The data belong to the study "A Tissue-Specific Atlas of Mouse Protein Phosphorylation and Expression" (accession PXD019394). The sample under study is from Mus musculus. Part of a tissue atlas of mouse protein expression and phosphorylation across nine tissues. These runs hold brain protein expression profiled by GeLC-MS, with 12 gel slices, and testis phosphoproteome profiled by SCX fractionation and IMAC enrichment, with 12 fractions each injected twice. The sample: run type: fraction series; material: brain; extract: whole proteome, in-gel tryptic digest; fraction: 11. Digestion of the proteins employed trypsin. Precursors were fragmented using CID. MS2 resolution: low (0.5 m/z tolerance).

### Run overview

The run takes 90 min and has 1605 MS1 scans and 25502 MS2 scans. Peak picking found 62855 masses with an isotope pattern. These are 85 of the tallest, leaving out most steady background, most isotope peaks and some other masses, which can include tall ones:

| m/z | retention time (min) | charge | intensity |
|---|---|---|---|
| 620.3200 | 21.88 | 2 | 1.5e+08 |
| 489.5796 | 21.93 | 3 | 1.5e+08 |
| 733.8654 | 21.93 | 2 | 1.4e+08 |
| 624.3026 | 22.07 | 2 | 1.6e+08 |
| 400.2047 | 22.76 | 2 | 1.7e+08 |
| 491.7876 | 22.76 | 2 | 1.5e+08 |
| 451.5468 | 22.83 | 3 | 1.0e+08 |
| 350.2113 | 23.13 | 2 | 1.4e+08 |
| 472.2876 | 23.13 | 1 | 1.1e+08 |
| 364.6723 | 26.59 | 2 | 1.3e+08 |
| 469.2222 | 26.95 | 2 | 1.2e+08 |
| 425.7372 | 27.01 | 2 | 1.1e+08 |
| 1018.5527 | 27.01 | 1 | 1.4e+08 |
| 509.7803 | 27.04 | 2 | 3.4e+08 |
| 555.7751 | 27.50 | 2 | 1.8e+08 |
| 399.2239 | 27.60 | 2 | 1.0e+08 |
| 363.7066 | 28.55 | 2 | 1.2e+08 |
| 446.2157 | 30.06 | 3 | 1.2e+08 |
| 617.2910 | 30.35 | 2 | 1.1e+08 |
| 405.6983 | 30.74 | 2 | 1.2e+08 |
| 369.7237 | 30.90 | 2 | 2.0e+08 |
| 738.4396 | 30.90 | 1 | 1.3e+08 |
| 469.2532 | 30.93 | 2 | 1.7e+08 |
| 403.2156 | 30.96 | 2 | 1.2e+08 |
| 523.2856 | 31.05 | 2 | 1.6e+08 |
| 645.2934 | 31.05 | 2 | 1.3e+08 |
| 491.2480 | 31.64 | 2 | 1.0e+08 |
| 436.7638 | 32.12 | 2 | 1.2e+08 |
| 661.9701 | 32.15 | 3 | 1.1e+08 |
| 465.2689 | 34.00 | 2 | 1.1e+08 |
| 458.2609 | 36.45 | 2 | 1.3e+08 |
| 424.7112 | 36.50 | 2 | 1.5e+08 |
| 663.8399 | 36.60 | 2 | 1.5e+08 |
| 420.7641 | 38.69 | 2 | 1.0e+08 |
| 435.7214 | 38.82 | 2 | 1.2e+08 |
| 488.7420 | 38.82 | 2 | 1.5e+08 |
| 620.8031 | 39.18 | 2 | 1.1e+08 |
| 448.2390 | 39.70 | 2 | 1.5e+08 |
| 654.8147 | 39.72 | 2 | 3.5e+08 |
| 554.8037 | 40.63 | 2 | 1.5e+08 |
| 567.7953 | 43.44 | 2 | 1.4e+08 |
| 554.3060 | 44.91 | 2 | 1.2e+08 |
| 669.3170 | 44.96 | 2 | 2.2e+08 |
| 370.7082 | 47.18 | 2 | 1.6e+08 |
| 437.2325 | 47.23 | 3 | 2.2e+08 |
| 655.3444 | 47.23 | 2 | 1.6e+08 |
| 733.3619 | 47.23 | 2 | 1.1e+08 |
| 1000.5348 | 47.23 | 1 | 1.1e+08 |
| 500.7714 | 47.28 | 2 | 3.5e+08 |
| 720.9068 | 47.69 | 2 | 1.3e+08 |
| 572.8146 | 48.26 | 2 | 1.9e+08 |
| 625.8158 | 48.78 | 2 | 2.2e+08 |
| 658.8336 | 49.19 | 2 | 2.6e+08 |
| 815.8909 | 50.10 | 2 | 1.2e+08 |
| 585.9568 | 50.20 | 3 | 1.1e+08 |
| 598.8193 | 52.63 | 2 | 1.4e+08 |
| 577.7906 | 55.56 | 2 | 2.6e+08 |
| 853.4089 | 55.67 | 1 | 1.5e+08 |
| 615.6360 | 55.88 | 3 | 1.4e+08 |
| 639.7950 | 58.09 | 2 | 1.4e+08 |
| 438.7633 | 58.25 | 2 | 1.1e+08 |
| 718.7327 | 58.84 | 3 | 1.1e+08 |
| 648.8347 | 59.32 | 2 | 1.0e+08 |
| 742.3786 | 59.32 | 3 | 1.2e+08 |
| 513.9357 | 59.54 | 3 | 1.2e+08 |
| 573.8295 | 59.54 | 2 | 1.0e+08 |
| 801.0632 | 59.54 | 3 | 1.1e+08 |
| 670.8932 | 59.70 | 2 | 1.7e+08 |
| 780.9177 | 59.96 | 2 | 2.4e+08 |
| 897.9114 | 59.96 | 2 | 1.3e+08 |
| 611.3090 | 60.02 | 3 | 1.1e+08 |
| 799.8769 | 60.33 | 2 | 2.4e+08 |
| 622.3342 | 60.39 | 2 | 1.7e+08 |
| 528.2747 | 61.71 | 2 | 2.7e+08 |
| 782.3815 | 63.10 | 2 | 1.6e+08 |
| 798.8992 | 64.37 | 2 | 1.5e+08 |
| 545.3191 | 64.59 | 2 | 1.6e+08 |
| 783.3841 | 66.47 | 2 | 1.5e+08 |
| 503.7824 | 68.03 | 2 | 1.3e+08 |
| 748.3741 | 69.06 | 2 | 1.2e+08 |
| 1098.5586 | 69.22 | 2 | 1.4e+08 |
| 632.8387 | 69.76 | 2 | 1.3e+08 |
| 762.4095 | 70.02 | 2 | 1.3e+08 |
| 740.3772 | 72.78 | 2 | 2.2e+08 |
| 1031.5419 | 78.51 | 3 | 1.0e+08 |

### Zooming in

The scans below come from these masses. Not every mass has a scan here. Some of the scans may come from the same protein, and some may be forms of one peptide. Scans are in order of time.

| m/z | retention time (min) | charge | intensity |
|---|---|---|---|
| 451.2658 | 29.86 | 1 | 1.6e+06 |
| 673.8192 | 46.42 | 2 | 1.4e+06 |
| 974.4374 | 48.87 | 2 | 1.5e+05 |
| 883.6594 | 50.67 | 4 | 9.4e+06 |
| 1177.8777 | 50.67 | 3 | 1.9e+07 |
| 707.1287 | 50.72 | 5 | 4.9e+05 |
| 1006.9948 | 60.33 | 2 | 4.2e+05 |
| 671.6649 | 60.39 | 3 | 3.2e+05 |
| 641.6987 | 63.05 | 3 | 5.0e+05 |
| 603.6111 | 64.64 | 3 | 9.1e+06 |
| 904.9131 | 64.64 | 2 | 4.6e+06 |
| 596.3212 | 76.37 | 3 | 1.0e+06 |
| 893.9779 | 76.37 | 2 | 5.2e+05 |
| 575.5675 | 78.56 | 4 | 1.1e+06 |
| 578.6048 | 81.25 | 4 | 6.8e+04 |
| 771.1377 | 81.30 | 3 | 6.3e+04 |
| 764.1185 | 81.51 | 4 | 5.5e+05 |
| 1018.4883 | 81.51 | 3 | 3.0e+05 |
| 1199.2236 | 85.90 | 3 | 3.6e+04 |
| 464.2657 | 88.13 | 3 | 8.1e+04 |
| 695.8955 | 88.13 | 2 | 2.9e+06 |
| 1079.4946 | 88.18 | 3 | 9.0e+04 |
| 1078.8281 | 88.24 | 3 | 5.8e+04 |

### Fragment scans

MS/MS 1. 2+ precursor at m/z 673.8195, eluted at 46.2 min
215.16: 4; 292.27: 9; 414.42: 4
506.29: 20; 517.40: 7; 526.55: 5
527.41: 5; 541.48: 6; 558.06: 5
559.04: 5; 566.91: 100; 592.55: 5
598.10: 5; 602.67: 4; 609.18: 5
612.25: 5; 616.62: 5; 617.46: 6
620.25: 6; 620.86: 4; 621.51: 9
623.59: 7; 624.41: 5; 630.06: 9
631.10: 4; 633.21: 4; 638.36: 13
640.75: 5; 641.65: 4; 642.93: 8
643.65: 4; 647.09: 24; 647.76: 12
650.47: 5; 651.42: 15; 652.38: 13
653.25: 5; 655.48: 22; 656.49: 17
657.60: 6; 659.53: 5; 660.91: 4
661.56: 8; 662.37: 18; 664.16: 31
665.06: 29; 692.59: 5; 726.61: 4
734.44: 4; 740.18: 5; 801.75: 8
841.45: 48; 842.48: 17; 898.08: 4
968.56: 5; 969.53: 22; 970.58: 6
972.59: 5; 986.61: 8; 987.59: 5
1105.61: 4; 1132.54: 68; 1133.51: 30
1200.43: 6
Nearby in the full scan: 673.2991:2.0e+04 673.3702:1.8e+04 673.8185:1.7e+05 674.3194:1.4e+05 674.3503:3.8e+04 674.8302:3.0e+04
Sequence: TIYQYGDMEVK (firm, 99%)
Source protein: Stathmin-3 (Stmn3, O70166)
Peak annotations: 566.91 -> y9(2+); 1132.54 -> y9; 841.45 -> y7; 1133.51 -> y9 iso1; 969.53 -> y8; 506.29 -> y4 or b4; 842.48 -> y7 iso1; 651.42 -> b5-H2O; 621.51 -> y5; 970.58 -> y8 iso1; 972.59 -> b8; 215.16 -> b2

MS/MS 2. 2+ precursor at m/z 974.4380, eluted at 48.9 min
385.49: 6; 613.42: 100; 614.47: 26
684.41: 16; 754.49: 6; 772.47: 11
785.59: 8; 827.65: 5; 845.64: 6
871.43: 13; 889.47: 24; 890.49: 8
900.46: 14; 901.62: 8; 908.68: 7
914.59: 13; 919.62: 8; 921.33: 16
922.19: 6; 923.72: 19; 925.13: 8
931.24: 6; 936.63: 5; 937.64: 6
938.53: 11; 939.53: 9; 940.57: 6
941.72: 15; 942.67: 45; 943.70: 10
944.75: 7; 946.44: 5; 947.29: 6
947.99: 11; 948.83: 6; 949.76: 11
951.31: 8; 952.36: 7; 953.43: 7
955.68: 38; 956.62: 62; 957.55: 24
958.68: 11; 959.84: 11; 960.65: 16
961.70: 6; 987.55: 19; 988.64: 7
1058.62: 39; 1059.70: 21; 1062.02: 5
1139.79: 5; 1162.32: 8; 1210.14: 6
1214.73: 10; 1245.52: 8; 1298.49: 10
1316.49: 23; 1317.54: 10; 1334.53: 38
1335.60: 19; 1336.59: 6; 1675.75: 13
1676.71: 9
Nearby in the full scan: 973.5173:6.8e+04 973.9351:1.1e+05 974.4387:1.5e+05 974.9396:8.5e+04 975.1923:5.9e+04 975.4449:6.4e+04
Sequence: ETEEDEGVASDTAPMLPR via the M+1 peak (firm, 99%)
Source protein: Transmembrane protein 278 (Tmem278, Q3TYP4)
Peak annotations: 613.42 -> y5; 1058.62 -> y10; 1334.53 -> b13; 614.47 -> y5 iso1; 889.47 -> b8; 1316.49 -> b13-H2O; 1059.70 -> y10 iso1; 1335.60 -> b13 iso1; 987.55 -> y9; 684.41 -> y6; 900.46 -> y8; 871.43 -> b8-H2O; 1675.75 -> b16; 1317.54 -> b13-H2O iso1; 1214.73 -> y12; 1676.71 -> b16 iso1; 1245.52 -> b12-H2O; 890.49 -> b8 iso1; 901.62 -> y8 iso1; 988.64 -> y9 iso1; 385.49 -> y3

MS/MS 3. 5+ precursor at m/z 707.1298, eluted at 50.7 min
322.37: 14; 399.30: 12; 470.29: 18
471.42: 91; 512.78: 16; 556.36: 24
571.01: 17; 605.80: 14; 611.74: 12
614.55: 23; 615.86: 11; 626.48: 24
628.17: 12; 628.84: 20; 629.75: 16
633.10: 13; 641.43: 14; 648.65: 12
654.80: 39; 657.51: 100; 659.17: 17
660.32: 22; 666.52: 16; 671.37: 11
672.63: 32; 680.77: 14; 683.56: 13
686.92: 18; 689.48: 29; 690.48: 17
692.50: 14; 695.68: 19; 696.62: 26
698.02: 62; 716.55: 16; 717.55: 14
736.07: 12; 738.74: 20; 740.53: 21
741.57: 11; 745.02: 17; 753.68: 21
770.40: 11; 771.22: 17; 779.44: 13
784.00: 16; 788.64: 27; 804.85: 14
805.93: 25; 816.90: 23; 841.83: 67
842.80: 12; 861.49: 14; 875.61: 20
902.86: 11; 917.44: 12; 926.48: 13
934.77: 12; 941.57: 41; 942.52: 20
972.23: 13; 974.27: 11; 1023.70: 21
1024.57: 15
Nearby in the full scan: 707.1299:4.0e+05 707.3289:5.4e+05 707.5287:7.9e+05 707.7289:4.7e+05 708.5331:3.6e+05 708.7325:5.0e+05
Sequence: (ac)-AESSAATQSPSVSSSSSGAEPSALGGGGGSPGAC(cam)PALGAK (good, 90%)
Source protein: Isoform 3 of Reticulon-3 (Rtn3, Q9ES97-3) (or a close relative)
Peak annotations: 657.51 -> y16(2+); 471.42 -> y10(2+); 841.83 -> y20(2+); 941.57 -> y10; 556.36 -> y6; 660.32 -> b7; 942.52 -> y10 iso1; 470.29 -> b5-H2O; 716.55 -> y7; 770.40 -> b8-H2O or y8-NH3

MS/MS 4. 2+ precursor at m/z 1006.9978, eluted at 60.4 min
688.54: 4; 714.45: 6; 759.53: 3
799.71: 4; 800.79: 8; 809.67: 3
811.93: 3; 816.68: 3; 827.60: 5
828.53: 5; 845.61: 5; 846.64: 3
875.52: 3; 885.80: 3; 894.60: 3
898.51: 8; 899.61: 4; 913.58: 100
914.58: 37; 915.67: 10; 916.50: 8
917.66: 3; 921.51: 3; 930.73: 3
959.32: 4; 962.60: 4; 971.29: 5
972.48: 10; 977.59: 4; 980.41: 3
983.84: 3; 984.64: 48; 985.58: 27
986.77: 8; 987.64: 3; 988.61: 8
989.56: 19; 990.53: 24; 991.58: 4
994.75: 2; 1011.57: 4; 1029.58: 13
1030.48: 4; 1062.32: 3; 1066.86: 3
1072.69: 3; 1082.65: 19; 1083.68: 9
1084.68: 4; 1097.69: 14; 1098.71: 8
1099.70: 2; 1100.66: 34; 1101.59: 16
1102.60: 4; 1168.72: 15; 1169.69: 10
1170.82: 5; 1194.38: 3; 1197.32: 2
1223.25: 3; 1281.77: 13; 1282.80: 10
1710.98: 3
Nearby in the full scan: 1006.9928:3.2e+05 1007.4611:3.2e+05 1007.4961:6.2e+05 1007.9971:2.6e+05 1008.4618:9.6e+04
Sequence: GSGDVC(cam)GVLALAPGANVGDGAR (good, 90%)
Source protein: Probable N-acetyltransferase 14 (Nat14, Q8BVG8)
Peak annotations: 913.58 -> y10; 984.64 -> y11; 914.58 -> y10 iso1; 1100.66 -> b12; 985.58 -> y11 iso1; 1082.65 -> b12-H2O; 1101.59 -> b12 iso1; 1168.72 -> y13; 1097.69 -> y12; 1029.58 -> b11; 1281.77 -> y14; 1282.80 -> y14 iso1; 1169.69 -> y13 iso1; 1083.68 -> b12-H2O iso1; 1098.71 -> y12 iso1; 916.50 -> b10; 898.51 -> b10-H2O; 714.45 -> b8-H2O; 845.61 -> b9; 827.60 -> b9-H2O; 1030.48 -> b11 iso1; 1011.57 -> b11-H2O; 688.54 -> y7; 899.61 -> b10-H2O iso1; 1710.98 -> b19; 917.66 -> b10 iso1; 846.64 -> b9 iso1; 759.53 -> y8; 1072.69 -> a12

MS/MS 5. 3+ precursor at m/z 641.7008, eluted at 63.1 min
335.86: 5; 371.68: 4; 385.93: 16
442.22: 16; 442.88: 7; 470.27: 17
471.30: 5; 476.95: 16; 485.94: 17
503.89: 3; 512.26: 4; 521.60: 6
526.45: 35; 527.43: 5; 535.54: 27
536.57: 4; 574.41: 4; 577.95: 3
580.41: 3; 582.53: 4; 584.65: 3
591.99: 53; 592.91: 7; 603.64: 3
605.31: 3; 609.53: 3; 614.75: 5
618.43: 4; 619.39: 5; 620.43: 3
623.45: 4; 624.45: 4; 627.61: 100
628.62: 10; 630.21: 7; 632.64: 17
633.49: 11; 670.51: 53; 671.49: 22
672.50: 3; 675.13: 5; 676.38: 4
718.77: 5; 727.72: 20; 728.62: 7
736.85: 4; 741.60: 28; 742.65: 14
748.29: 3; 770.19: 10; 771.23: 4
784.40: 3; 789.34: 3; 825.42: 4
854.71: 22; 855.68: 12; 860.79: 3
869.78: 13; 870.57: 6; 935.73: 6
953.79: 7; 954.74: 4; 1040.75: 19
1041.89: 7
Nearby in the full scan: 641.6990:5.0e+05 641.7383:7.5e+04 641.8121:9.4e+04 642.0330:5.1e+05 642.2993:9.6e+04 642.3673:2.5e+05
Sequence: RPTDYHISVLAPILATR (firm, 99%)
Source protein: Transmembrane protein 278 (Tmem278, Q3TYP4)
Peak annotations: 627.61 -> b11(2+); 591.99 -> b10(2+); 670.51 -> y6; 526.45 -> b14(3+) or b9-H2O(2+); 741.60 -> y7; 535.54 -> b9(2+); 671.49 -> y6 iso1; 854.71 -> y8; 727.72 -> y13(2+); 1040.75 -> y10; 470.27 -> b4; 485.94 -> b8(2+); 476.95 -> b8-H2O(2+); 385.93 -> b6(2+); 742.65 -> y7 iso1; 855.68 -> y8 iso1; 953.79 -> y9; 1041.89 -> y10 iso1; 471.30 -> b4 iso1; 954.74 -> y9 iso1

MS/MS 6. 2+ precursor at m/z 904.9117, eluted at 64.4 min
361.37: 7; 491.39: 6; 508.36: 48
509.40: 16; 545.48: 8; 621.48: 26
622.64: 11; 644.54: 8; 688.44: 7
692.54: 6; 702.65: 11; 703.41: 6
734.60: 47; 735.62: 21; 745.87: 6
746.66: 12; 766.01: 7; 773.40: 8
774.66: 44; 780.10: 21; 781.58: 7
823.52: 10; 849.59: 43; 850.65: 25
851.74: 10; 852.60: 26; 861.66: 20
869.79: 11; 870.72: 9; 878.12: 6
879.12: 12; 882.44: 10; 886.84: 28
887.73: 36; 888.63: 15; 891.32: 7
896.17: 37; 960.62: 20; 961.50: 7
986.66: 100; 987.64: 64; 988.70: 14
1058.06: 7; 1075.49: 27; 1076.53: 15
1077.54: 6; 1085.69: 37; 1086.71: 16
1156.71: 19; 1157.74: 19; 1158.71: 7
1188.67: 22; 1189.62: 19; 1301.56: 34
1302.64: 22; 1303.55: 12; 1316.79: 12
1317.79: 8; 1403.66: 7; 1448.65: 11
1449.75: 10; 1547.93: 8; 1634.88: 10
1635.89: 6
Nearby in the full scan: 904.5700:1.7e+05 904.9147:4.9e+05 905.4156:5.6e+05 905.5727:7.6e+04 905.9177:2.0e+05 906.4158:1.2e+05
Sequence: SC(pam)GSSC(cam)AVHDLIFWR (good, 90%)
Source protein: Isoform 3 of Reticulon-3 (Rtn3, Q9ES97-3)
Peak annotations: 986.66 -> y7; 987.64 -> y7 iso1; 508.36 -> y3; 734.60 -> y5; 774.66 -> y13(2+); 849.59 -> y6; 1085.69 -> y8; 896.17 -> p-H2O(2+); 1301.56 -> b12; 1075.49 -> b10; 621.48 -> y4; 852.60 -> y14-H2O(2+); 850.65 -> y6 iso1; 1188.67 -> b11; 1302.64 -> b12 iso1; 735.62 -> y5 iso1; 861.66 -> y14(2+); 960.62 -> b9; 1189.62 -> b11 iso1; 1156.71 -> y9; 1086.71 -> y8 iso1; 509.40 -> y3 iso1; 1076.53 -> b10 iso1; 1316.79 -> y10; 702.65 -> y11(2+); 622.64 -> y4 iso1; 1448.65 -> b13; 1634.88 -> b14; 823.52 -> b8; 1449.75 -> b13 iso1; 1317.79 -> y10 iso1; 1547.93 -> y13; 1403.66 -> y11; 361.37 -> y2; 961.50 -> b9 iso1; 491.39 -> y3-NH3; 745.87 -> y12(2+); 1635.89 -> b14 iso1

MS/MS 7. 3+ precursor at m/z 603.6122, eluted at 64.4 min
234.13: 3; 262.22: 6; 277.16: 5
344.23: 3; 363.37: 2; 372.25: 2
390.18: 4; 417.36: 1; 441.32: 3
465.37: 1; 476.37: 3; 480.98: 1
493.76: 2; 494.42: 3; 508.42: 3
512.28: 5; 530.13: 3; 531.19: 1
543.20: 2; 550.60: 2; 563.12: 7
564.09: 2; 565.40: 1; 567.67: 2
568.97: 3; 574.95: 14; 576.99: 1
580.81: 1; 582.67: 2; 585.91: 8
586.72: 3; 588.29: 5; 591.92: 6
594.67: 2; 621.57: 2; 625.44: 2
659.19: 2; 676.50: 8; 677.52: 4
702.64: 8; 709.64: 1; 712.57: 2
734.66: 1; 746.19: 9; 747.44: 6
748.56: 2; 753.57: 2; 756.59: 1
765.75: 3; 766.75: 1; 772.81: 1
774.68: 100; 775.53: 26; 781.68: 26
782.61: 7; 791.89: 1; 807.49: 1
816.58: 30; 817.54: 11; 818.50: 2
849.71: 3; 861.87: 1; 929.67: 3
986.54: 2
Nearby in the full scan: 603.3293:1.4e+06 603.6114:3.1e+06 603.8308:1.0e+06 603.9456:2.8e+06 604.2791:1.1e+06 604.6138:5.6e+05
Same neutral mass as scan 6, in a different charge state and at about the same time. The peaks in common include that scan's y3, y11(2+), y12(2+) and y13(2+).
Sequence: SC(pam)GSSC(cam)AVHDLIFWR (good, 90%)
Source protein: Isoform 3 of Reticulon-3 (Rtn3, Q9ES97-3)
Peak annotations: 774.68 -> y13(2+); 574.95 -> y14(3+); 746.19 -> y12(2+); 702.64 -> y11(2+); 262.22 -> b2; 508.42 -> y3; 234.13 -> a2; 493.76 -> y7(2+)

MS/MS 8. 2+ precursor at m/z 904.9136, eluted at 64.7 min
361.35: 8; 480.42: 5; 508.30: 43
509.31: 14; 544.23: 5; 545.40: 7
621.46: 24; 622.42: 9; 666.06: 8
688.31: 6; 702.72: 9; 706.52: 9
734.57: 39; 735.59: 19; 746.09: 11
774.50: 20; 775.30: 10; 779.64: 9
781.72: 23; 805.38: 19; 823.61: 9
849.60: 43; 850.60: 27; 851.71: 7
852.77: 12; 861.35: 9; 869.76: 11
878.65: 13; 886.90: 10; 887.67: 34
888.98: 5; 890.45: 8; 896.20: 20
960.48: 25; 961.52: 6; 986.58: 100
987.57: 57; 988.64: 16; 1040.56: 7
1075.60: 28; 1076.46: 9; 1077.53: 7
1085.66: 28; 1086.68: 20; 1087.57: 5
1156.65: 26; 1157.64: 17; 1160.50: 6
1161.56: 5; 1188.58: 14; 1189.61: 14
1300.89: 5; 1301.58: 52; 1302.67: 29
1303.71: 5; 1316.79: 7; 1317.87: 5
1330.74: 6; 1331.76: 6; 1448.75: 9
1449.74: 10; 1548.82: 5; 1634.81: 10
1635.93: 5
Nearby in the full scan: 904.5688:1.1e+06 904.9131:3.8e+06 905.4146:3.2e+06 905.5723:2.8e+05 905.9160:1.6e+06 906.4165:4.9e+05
The same neutral mass as scan 7, at another charge and at about the same time. Recurring here: that scan's y3, y11(2+), y12(2+) and y13(2+).
Sequence: SC(pam)GSSC(cam)AVHDLIFWR (good, 90%)
Source protein: Isoform 3 of Reticulon-3 (Rtn3, Q9ES97-3)
Peak annotations: 986.58 -> y7; 987.57 -> y7 iso1; 1301.58 -> b12; 849.60 -> y6; 508.30 -> y3; 734.57 -> y5; 1302.67 -> b12 iso1; 1085.66 -> y8; 1075.60 -> b10; 850.60 -> y6 iso1; 1156.65 -> y9; 960.48 -> b9; 621.46 -> y4; 896.20 -> p-H2O(2+); 774.50 -> y13(2+); 1086.68 -> y8 iso1; 805.38 -> b8-H2O; 735.59 -> y5 iso1; 1157.64 -> y9 iso1; 1188.58 -> b11; 509.31 -> y3 iso1; 746.09 -> y12(2+); 1634.81 -> b14; 702.72 -> y11(2+); 622.42 -> y4 iso1; 1448.75 -> b13; 1076.46 -> b10 iso1; 361.35 -> y2; 1316.79 -> y10; 1160.50 -> a11; 961.52 -> b9 iso1; 1635.93 -> b14 iso1; 1317.87 -> y10 iso1

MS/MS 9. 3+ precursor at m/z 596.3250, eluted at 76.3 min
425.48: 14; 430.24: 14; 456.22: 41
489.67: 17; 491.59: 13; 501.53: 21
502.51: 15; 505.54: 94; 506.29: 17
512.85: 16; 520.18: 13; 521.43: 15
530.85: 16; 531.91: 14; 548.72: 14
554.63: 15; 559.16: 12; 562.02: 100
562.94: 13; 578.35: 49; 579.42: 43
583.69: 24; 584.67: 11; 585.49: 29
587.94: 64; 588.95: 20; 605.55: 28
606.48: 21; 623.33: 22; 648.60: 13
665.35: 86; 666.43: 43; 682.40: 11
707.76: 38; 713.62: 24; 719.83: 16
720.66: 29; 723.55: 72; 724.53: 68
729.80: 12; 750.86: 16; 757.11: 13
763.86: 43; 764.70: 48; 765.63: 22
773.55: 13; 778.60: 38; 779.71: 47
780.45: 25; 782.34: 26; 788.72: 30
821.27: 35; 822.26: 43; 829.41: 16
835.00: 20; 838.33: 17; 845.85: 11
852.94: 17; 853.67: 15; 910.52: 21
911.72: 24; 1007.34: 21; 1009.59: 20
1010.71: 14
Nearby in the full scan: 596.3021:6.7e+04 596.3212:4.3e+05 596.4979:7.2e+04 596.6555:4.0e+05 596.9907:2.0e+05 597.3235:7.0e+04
Sequence: SHPDVAGVFVLSGFLNK (good, 90%)
Source protein: Lysophospholipase-like protein 1 (Lyplal1, Q3UFF7)
Peak annotations: 562.02 -> b11(2+); 505.54 -> b10(2+); 665.35 -> y6; 578.35 -> y5; 763.86 -> b15(2+); 666.43 -> y6 iso1; 456.22 -> b9(2+); 778.60 -> y7; 707.76 -> b14(2+); 821.27 -> b16(2+); 605.55 -> b12(2+); 782.34 -> y15(2+); 910.52 -> b9; 1009.59 -> b10; 512.85 -> y9(2+); 521.43 -> y4; 1010.71 -> b10 iso1

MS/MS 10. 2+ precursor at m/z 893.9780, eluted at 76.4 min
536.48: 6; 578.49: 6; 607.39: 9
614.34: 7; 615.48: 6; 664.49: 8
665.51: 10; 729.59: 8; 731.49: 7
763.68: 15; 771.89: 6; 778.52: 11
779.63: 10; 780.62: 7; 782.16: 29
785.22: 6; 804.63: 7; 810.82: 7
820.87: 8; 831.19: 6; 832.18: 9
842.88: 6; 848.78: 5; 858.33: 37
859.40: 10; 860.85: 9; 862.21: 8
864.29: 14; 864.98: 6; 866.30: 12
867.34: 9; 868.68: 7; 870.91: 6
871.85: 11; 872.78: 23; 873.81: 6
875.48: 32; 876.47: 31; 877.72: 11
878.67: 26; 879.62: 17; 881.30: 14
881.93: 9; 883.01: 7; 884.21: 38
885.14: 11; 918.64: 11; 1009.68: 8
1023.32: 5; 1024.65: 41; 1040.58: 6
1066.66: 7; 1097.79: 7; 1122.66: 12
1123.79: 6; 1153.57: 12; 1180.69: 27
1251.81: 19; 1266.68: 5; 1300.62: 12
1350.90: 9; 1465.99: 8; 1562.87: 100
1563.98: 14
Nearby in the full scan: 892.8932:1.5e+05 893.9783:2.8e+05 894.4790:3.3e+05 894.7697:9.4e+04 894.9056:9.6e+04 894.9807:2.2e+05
Same neutral mass as scan 9, in a different charge state and at about the same time. Shared peaks include that scan's b10, y5, y6, y7 and y15(2+).
Sequence: SHPDVAGVFVLSGFLNK (firm, 99%)
Source protein: Lysophospholipase-like protein 1 (Lyplal1, Q3UFF7)
Peak annotations: 1562.87 -> y15; 1024.65 -> y9; 782.16 -> y15(2+); 1180.69 -> y11; 1251.81 -> y12; 1563.98 -> y15 iso1; 1122.66 -> b11; 778.52 -> y7; 665.51 -> y6; 607.39 -> b6; 1350.90 -> y13; 1465.99 -> y14; 1009.68 -> b10; 664.49 -> b7; 578.49 -> y5; 1266.68 -> b13

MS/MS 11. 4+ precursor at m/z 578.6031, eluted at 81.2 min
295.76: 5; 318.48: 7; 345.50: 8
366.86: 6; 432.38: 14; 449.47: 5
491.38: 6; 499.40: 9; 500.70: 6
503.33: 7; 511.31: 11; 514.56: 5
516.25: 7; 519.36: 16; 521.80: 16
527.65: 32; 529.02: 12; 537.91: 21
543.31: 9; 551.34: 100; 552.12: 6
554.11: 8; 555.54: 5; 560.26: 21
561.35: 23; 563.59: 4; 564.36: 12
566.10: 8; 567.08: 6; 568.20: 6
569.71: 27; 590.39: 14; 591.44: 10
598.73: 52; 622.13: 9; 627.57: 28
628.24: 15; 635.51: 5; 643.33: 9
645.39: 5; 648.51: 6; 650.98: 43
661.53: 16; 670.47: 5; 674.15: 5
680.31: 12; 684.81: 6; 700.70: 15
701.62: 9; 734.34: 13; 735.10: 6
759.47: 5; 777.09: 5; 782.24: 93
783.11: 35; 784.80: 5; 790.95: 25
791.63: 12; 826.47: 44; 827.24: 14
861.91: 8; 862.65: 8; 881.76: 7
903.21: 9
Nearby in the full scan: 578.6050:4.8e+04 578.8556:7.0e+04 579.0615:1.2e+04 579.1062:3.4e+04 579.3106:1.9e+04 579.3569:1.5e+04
Sequence: VALHALTRPPALLLLAAASSGLR (firm, 99%)
Source protein: Probable N-acetyltransferase 14 (Nat14, Q8BVG8)
Peak annotations: 551.34 -> b16(3+); 598.73 -> b18(3+); 826.47 -> b16(2+); 527.65 -> b15(3+) or y11-H2O(2+); 790.95 -> b15(2+); 519.36 -> y5; 661.53 -> y7; 432.38 -> y4; 590.39 -> y6; 734.34 -> b14(2+); 529.02 -> b10(2+); 345.50 -> y3; 862.65 -> b8

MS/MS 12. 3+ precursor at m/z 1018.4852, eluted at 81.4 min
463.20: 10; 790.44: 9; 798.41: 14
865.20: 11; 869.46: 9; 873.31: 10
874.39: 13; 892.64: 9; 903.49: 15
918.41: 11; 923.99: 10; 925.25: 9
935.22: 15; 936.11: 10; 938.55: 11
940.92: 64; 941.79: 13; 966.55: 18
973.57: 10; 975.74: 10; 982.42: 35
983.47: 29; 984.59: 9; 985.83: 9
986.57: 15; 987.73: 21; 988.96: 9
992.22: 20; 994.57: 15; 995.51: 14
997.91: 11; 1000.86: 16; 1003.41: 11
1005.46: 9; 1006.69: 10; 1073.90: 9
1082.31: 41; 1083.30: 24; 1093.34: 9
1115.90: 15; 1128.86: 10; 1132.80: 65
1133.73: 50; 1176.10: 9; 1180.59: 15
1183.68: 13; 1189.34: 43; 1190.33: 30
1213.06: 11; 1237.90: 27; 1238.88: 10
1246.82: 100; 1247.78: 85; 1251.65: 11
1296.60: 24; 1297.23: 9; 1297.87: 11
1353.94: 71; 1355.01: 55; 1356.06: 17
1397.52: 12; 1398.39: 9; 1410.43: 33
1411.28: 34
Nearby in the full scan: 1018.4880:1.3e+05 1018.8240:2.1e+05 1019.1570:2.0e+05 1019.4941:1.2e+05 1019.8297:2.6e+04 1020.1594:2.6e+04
Sequence: AYLDVDITLSSEAFHNYMNAAMVHVNK (firm, 99%)
Source protein: Isoform 3 of Reticulon-3 (Rtn3, Q9ES97-3) (or a close relative)
Peak annotations: 1246.82 -> y22(2+); 1353.94 -> y24(2+); 1132.80 -> y20(2+); 940.92 -> y25(3+); 1189.34 -> y21(2+); 1082.31 -> y19(2+); 982.42 -> y17(2+); 1410.43 -> y25(2+); 1296.60 -> y23(2+); 966.55 -> y9-NH3; 986.57 -> b9-H2O; 798.41 -> y7; 874.39 -> y15(2+) or b8-NH3; 1397.52 -> b25(2+); 938.55 -> y16(2+); 1128.86 -> b20(2+); 463.20 -> b4; 790.44 -> b7; 1093.34 -> b19(2+); 869.46 -> y8

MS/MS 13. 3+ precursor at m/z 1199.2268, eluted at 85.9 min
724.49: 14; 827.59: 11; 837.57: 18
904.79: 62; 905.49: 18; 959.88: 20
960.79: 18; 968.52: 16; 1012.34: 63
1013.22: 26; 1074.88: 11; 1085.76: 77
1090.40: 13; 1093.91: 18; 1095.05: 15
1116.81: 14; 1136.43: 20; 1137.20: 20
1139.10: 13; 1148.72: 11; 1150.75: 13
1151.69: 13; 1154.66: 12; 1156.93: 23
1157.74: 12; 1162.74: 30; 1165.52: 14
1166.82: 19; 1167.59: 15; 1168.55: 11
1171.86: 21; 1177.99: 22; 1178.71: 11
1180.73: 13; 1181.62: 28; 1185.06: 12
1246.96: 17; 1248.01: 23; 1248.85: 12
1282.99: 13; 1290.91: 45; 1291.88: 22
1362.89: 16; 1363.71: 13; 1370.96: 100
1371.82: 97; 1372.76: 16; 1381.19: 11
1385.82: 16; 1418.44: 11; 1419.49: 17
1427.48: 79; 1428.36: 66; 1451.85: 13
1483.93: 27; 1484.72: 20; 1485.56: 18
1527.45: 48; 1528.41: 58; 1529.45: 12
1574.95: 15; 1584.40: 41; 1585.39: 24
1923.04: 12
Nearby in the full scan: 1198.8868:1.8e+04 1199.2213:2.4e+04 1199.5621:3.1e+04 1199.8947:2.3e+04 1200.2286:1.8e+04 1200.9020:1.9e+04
Sequence: ELSVLSLIC(cam)SC(cam)FYSQPHPN(deam)TIYQYGDM(ox)EVK (fair, 65%); or ELSVLSLIC(cam)SC(cam)FYSQPHPNTIYQ(deam)YGDM(ox)EVK (speculative, 15%); or ELSVLSLIC(cam)SC(cam)FYSQPHPNTIYQYGDM(ox)EVK via the M+1 peak (speculative, 5%)
Source protein: Stathmin-3 (Stmn3, O70166)
Peak annotations, taking the likeliest candidate: 1370.96 -> y22(2+); 1427.48 -> y23(2+); 1012.34 -> y17(2+); 904.79 -> y15(2+); 1527.45 -> y25(2+); 1290.91 -> y21(2+); 1584.40 -> y26(2+); 1248.01 -> y20(2+); 837.57 -> b8-H2O; 1093.91 -> y18(2+); 724.49 -> b7-H2O; 1451.85 -> b24(2+); 1148.72 -> y9

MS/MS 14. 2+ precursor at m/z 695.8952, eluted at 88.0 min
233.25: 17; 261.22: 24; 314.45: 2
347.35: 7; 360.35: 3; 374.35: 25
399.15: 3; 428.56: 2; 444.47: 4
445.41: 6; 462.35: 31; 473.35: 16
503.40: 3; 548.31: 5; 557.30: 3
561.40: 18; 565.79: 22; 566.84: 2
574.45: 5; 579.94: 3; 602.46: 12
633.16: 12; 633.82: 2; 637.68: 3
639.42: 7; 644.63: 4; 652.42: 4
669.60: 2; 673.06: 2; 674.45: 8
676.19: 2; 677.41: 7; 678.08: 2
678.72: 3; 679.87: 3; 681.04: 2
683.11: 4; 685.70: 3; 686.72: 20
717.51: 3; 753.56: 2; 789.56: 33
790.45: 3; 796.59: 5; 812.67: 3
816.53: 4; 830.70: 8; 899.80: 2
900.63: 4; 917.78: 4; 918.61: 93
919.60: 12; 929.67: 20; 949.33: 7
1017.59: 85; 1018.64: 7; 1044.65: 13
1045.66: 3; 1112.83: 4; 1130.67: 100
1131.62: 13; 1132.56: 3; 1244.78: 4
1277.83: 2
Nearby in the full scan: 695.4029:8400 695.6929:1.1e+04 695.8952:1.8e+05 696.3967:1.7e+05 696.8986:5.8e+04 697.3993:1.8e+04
Sequence: LFLVEDLVDSLK (firm, 99%)
Source protein: Isoform 3 of Reticulon-3 (Rtn3, Q9ES97-3) (or a close relative)
Peak annotations: 1130.67 -> y10; 918.61 -> y8; 1017.59 -> y9; 789.56 -> y7; 462.35 -> y4; 374.35 -> b3; 261.22 -> b2; 565.79 -> y10(2+); 929.67 -> b8; 561.40 -> y5; 233.25 -> a2; 473.35 -> b4; 1044.65 -> b9; 602.46 -> b5; 919.60 -> y8 iso1; 830.70 -> b7; 674.45 -> y6; 639.42 -> y11(2+); 347.35 -> y3; 1018.64 -> y9 iso1; 574.45 -> a5; 1244.78 -> b11; 900.63 -> y8-H2O; 790.45 -> y7 iso1; 812.67 -> b7-H2O; 1045.66 -> b9 iso1; 717.51 -> b6; 1277.83 -> y11

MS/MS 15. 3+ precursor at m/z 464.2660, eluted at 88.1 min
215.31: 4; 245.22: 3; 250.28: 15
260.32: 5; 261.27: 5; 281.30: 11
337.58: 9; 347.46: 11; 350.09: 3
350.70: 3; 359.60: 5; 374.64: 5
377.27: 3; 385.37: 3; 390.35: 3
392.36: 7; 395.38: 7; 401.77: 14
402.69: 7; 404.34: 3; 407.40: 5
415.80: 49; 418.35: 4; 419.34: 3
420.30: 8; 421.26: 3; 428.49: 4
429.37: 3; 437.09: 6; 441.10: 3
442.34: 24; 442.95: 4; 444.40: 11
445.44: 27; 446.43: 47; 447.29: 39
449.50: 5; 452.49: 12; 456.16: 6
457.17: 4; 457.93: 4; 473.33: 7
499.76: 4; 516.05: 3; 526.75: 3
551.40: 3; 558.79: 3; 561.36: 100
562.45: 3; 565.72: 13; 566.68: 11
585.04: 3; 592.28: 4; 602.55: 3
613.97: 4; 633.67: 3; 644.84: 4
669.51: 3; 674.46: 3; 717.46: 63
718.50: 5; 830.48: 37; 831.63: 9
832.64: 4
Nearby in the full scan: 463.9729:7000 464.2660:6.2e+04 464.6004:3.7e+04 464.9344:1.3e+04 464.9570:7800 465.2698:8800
Same neutral mass as scan 14, in a different charge state and at about the same time. Recurring here: that scan's b4, b6, b7, y3, y5, y6 and y10(2+).
Sequence: LFLVEDLVDSLK (firm, 99%)
Source protein: Isoform 3 of Reticulon-3 (Rtn3, Q9ES97-3) (or a close relative)
Peak annotations: 561.36 -> y5; 717.46 -> b6; 415.80 -> b7(2+); 830.48 -> b7; 565.72 -> y10(2+); 281.30 -> y5(2+); 347.46 -> y3; 831.63 -> b7 iso1; 337.58 -> y6(2+); 395.38 -> y7(2+); 473.33 -> b4; 260.32 -> y2; 718.50 -> b6 iso1; 562.45 -> y5 iso1; 674.46 -> y6

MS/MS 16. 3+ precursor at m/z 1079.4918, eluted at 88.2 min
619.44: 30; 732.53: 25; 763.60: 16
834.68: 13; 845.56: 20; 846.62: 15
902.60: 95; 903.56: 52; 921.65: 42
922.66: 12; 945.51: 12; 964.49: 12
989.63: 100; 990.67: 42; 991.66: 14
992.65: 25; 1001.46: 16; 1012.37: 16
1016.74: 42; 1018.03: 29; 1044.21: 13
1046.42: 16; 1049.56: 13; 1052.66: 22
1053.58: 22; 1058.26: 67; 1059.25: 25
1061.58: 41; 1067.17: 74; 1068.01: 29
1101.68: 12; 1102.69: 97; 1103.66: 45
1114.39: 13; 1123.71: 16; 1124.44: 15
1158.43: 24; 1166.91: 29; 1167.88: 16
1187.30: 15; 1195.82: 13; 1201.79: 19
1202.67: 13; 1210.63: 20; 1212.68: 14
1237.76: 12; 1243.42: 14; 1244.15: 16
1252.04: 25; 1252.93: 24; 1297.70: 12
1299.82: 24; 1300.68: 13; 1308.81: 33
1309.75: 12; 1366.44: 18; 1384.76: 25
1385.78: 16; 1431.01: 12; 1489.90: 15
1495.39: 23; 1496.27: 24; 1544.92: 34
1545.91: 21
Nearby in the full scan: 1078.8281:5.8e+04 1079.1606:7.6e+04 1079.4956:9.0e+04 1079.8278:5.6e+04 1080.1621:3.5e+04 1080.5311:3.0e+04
Sequence: ISMDC(cam)PEHLESIDSMC(cam)QVLSGLIDEEVK via the M+2 peak (fair, 80%); or ISMDC(cam)PEHLESIDSMC(cam)Q(deam)VLSGLIDEEVK via the M+1 peak (speculative, 20%)
Source protein: Lysophospholipase-like protein 1 (Lyplal1, Q3UFF7)
Peak annotations, taking the likeliest candidate: 989.63 -> y9; 1102.69 -> y10; 902.60 -> y8; 1067.17 -> b18(2+); 1058.26 -> b18-H2O(2+); 903.56 -> y8 iso1; 1103.66 -> y10 iso1; 990.67 -> y9 iso1; 1544.92 -> b27(2+); 1308.81 -> b23(2+); 619.44 -> y5; 732.53 -> y6; 1384.76 -> a12; 1299.82 -> b23-H2O(2+) or b11; 1495.39 -> b26(2+); 845.56 -> y7; 1201.79 -> y11; 1366.44 -> b24(2+); 1123.71 -> b19(2+); 1012.37 -> y18(2+) or y26(3+); 1489.90 -> y13; 1212.68 -> b10; 1202.67 -> y11 iso1; 1195.82 -> b21(2+); 1431.01 -> b25(2+)

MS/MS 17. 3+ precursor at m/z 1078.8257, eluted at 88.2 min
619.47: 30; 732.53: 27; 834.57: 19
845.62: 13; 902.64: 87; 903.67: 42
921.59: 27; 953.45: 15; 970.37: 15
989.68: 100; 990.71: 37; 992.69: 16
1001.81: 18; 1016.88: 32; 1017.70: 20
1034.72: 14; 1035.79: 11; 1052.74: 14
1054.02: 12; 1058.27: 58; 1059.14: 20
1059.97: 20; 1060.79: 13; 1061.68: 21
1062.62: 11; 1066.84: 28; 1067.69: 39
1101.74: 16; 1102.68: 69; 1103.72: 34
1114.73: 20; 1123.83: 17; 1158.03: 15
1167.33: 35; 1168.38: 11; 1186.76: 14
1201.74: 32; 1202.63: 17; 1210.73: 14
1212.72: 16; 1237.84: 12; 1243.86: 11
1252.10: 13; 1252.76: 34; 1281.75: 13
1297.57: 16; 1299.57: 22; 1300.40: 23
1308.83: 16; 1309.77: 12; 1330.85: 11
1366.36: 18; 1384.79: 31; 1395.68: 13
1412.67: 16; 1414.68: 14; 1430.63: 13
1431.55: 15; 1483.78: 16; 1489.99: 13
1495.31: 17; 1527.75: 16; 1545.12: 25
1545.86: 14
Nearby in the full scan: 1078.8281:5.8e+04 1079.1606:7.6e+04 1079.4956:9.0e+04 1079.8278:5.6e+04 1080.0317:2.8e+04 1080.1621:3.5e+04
Sequence: ISMDC(cam)PEHLESIDSMC(cam)QVLSGLIDEEVK (firm, 99%)
Source protein: Lysophospholipase-like protein 1 (Lyplal1, Q3UFF7)
Peak annotations: 989.68 -> y9; 902.64 -> y8; 1102.68 -> y10; 1058.27 -> b18-H2O(2+); 903.67 -> y8 iso1; 990.71 -> y9 iso1; 1167.33 -> b20(2+); 1103.72 -> y10 iso1; 1201.74 -> y11 or y21(2+); 1384.79 -> a12; 619.47 -> y5; 732.53 -> y6; 1545.12 -> b27(2+); 1299.57 -> b11; 1114.73 -> b19-H2O(2+); 1366.36 -> b24(2+); 1123.83 -> b19(2+); 1495.31 -> b26(2+); 1308.83 -> b23(2+); 1412.67 -> b12; 1527.75 -> b13; 1212.72 -> b10; 953.45 -> b16(2+) or b8-NH3; 1186.76 -> b21-H2O(2+); 845.62 -> y7; 1252.10 -> b22(2+); 1489.99 -> y13

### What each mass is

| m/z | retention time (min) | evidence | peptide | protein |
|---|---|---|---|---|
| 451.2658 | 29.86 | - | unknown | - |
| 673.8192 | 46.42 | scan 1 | TIYQYGDMEVK | Stmn3 |
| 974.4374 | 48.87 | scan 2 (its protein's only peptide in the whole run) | ETEEDEGVASDTAPMLPR via the M+1 peak | Tmem278 (rests on one peptide) |
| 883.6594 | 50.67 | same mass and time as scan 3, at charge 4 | (ac)-AESSAATQSPSVSSSSSGAEPSALGGGGGSPGAC(cam)PALGAK | Rtn3 (or a close relative) |
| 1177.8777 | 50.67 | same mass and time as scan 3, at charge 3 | (ac)-AESSAATQSPSVSSSSSGAEPSALGGGGGSPGAC(cam)PALGAK | Rtn3 (or a close relative) |
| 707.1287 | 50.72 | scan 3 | (ac)-AESSAATQSPSVSSSSSGAEPSALGGGGGSPGAC(cam)PALGAK | Rtn3 (or a close relative) |
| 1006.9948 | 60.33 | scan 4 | GSGDVC(cam)GVLALAPGANVGDGAR | Nat14 |
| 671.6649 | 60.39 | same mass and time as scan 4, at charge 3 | GSGDVC(cam)GVLALAPGANVGDGAR | Nat14 |
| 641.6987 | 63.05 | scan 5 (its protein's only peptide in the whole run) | RPTDYHISVLAPILATR | Tmem278 (rests on one peptide) |
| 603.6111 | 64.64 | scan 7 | SC(pam)GSSC(cam)AVHDLIFWR | Rtn3 |
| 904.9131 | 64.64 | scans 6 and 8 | SC(pam)GSSC(cam)AVHDLIFWR | Rtn3 |
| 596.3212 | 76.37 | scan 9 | SHPDVAGVFVLSGFLNK | Lyplal1 |
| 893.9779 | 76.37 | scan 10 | SHPDVAGVFVLSGFLNK | Lyplal1 |
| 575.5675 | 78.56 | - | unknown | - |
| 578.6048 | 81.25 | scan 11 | VALHALTRPPALLLLAAASSGLR | Nat14 |
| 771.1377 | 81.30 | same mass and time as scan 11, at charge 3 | VALHALTRPPALLLLAAASSGLR | Nat14 |
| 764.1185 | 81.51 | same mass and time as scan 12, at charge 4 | AYLDVDITLSSEAFHNYMNAAMVHVNK | Rtn3 (or a close relative) |
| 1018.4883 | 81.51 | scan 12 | AYLDVDITLSSEAFHNYMNAAMVHVNK | Rtn3 (or a close relative) |
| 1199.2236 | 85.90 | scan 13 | ELSVLSLIC(cam)SC(cam)FYSQPHPN(deam)TIYQYGDM(ox)EVK (uncertain) | Stmn3 |
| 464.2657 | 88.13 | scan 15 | LFLVEDLVDSLK | Rtn3 (or a close relative) |
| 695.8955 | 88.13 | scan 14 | LFLVEDLVDSLK | Rtn3 (or a close relative) |
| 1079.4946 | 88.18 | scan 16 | ISMDC(cam)PEHLESIDSMC(cam)QVLSGLIDEEVK via the M+2 peak (uncertain) | Lyplal1 |
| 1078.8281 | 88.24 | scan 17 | ISMDC(cam)PEHLESIDSMC(cam)QVLSGLIDEEVK | Lyplal1 |

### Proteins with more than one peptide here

- Scans 1 and 13: 2 peptides of Stathmin-3 (Stmn3, O70166). These scans cover residues 14-43 of its 180 residues.
- Scans 2 and 5: 2 peptides of Transmembrane protein 278 (Tmem278, Q3TYP4). These scans cover residues 7-24 and 26-42 of its 173 residues.
- Scans 3, 6, 7, 8, 12, 14 and 15: 4 peptides of Isoform 3 of Reticulon-3 (Rtn3, Q9ES97-3). These scans cover residues 2-56, 119-145 and 153-164 of its 237 residues. 3 of the peptides could also come from a close relative.
- Scans 4 and 11: 2 peptides of Probable N-acetyltransferase 14 (Nat14, Q8BVG8). These scans cover residues 34-56 and 103-124 of its 206 residues.
- Scans 9, 10, 16 and 17: 2 peptides of Lysophospholipase-like protein 1 (Lyplal1, Q3UFF7). These scans cover residues 84-111 and 138-154 of its 239 residues.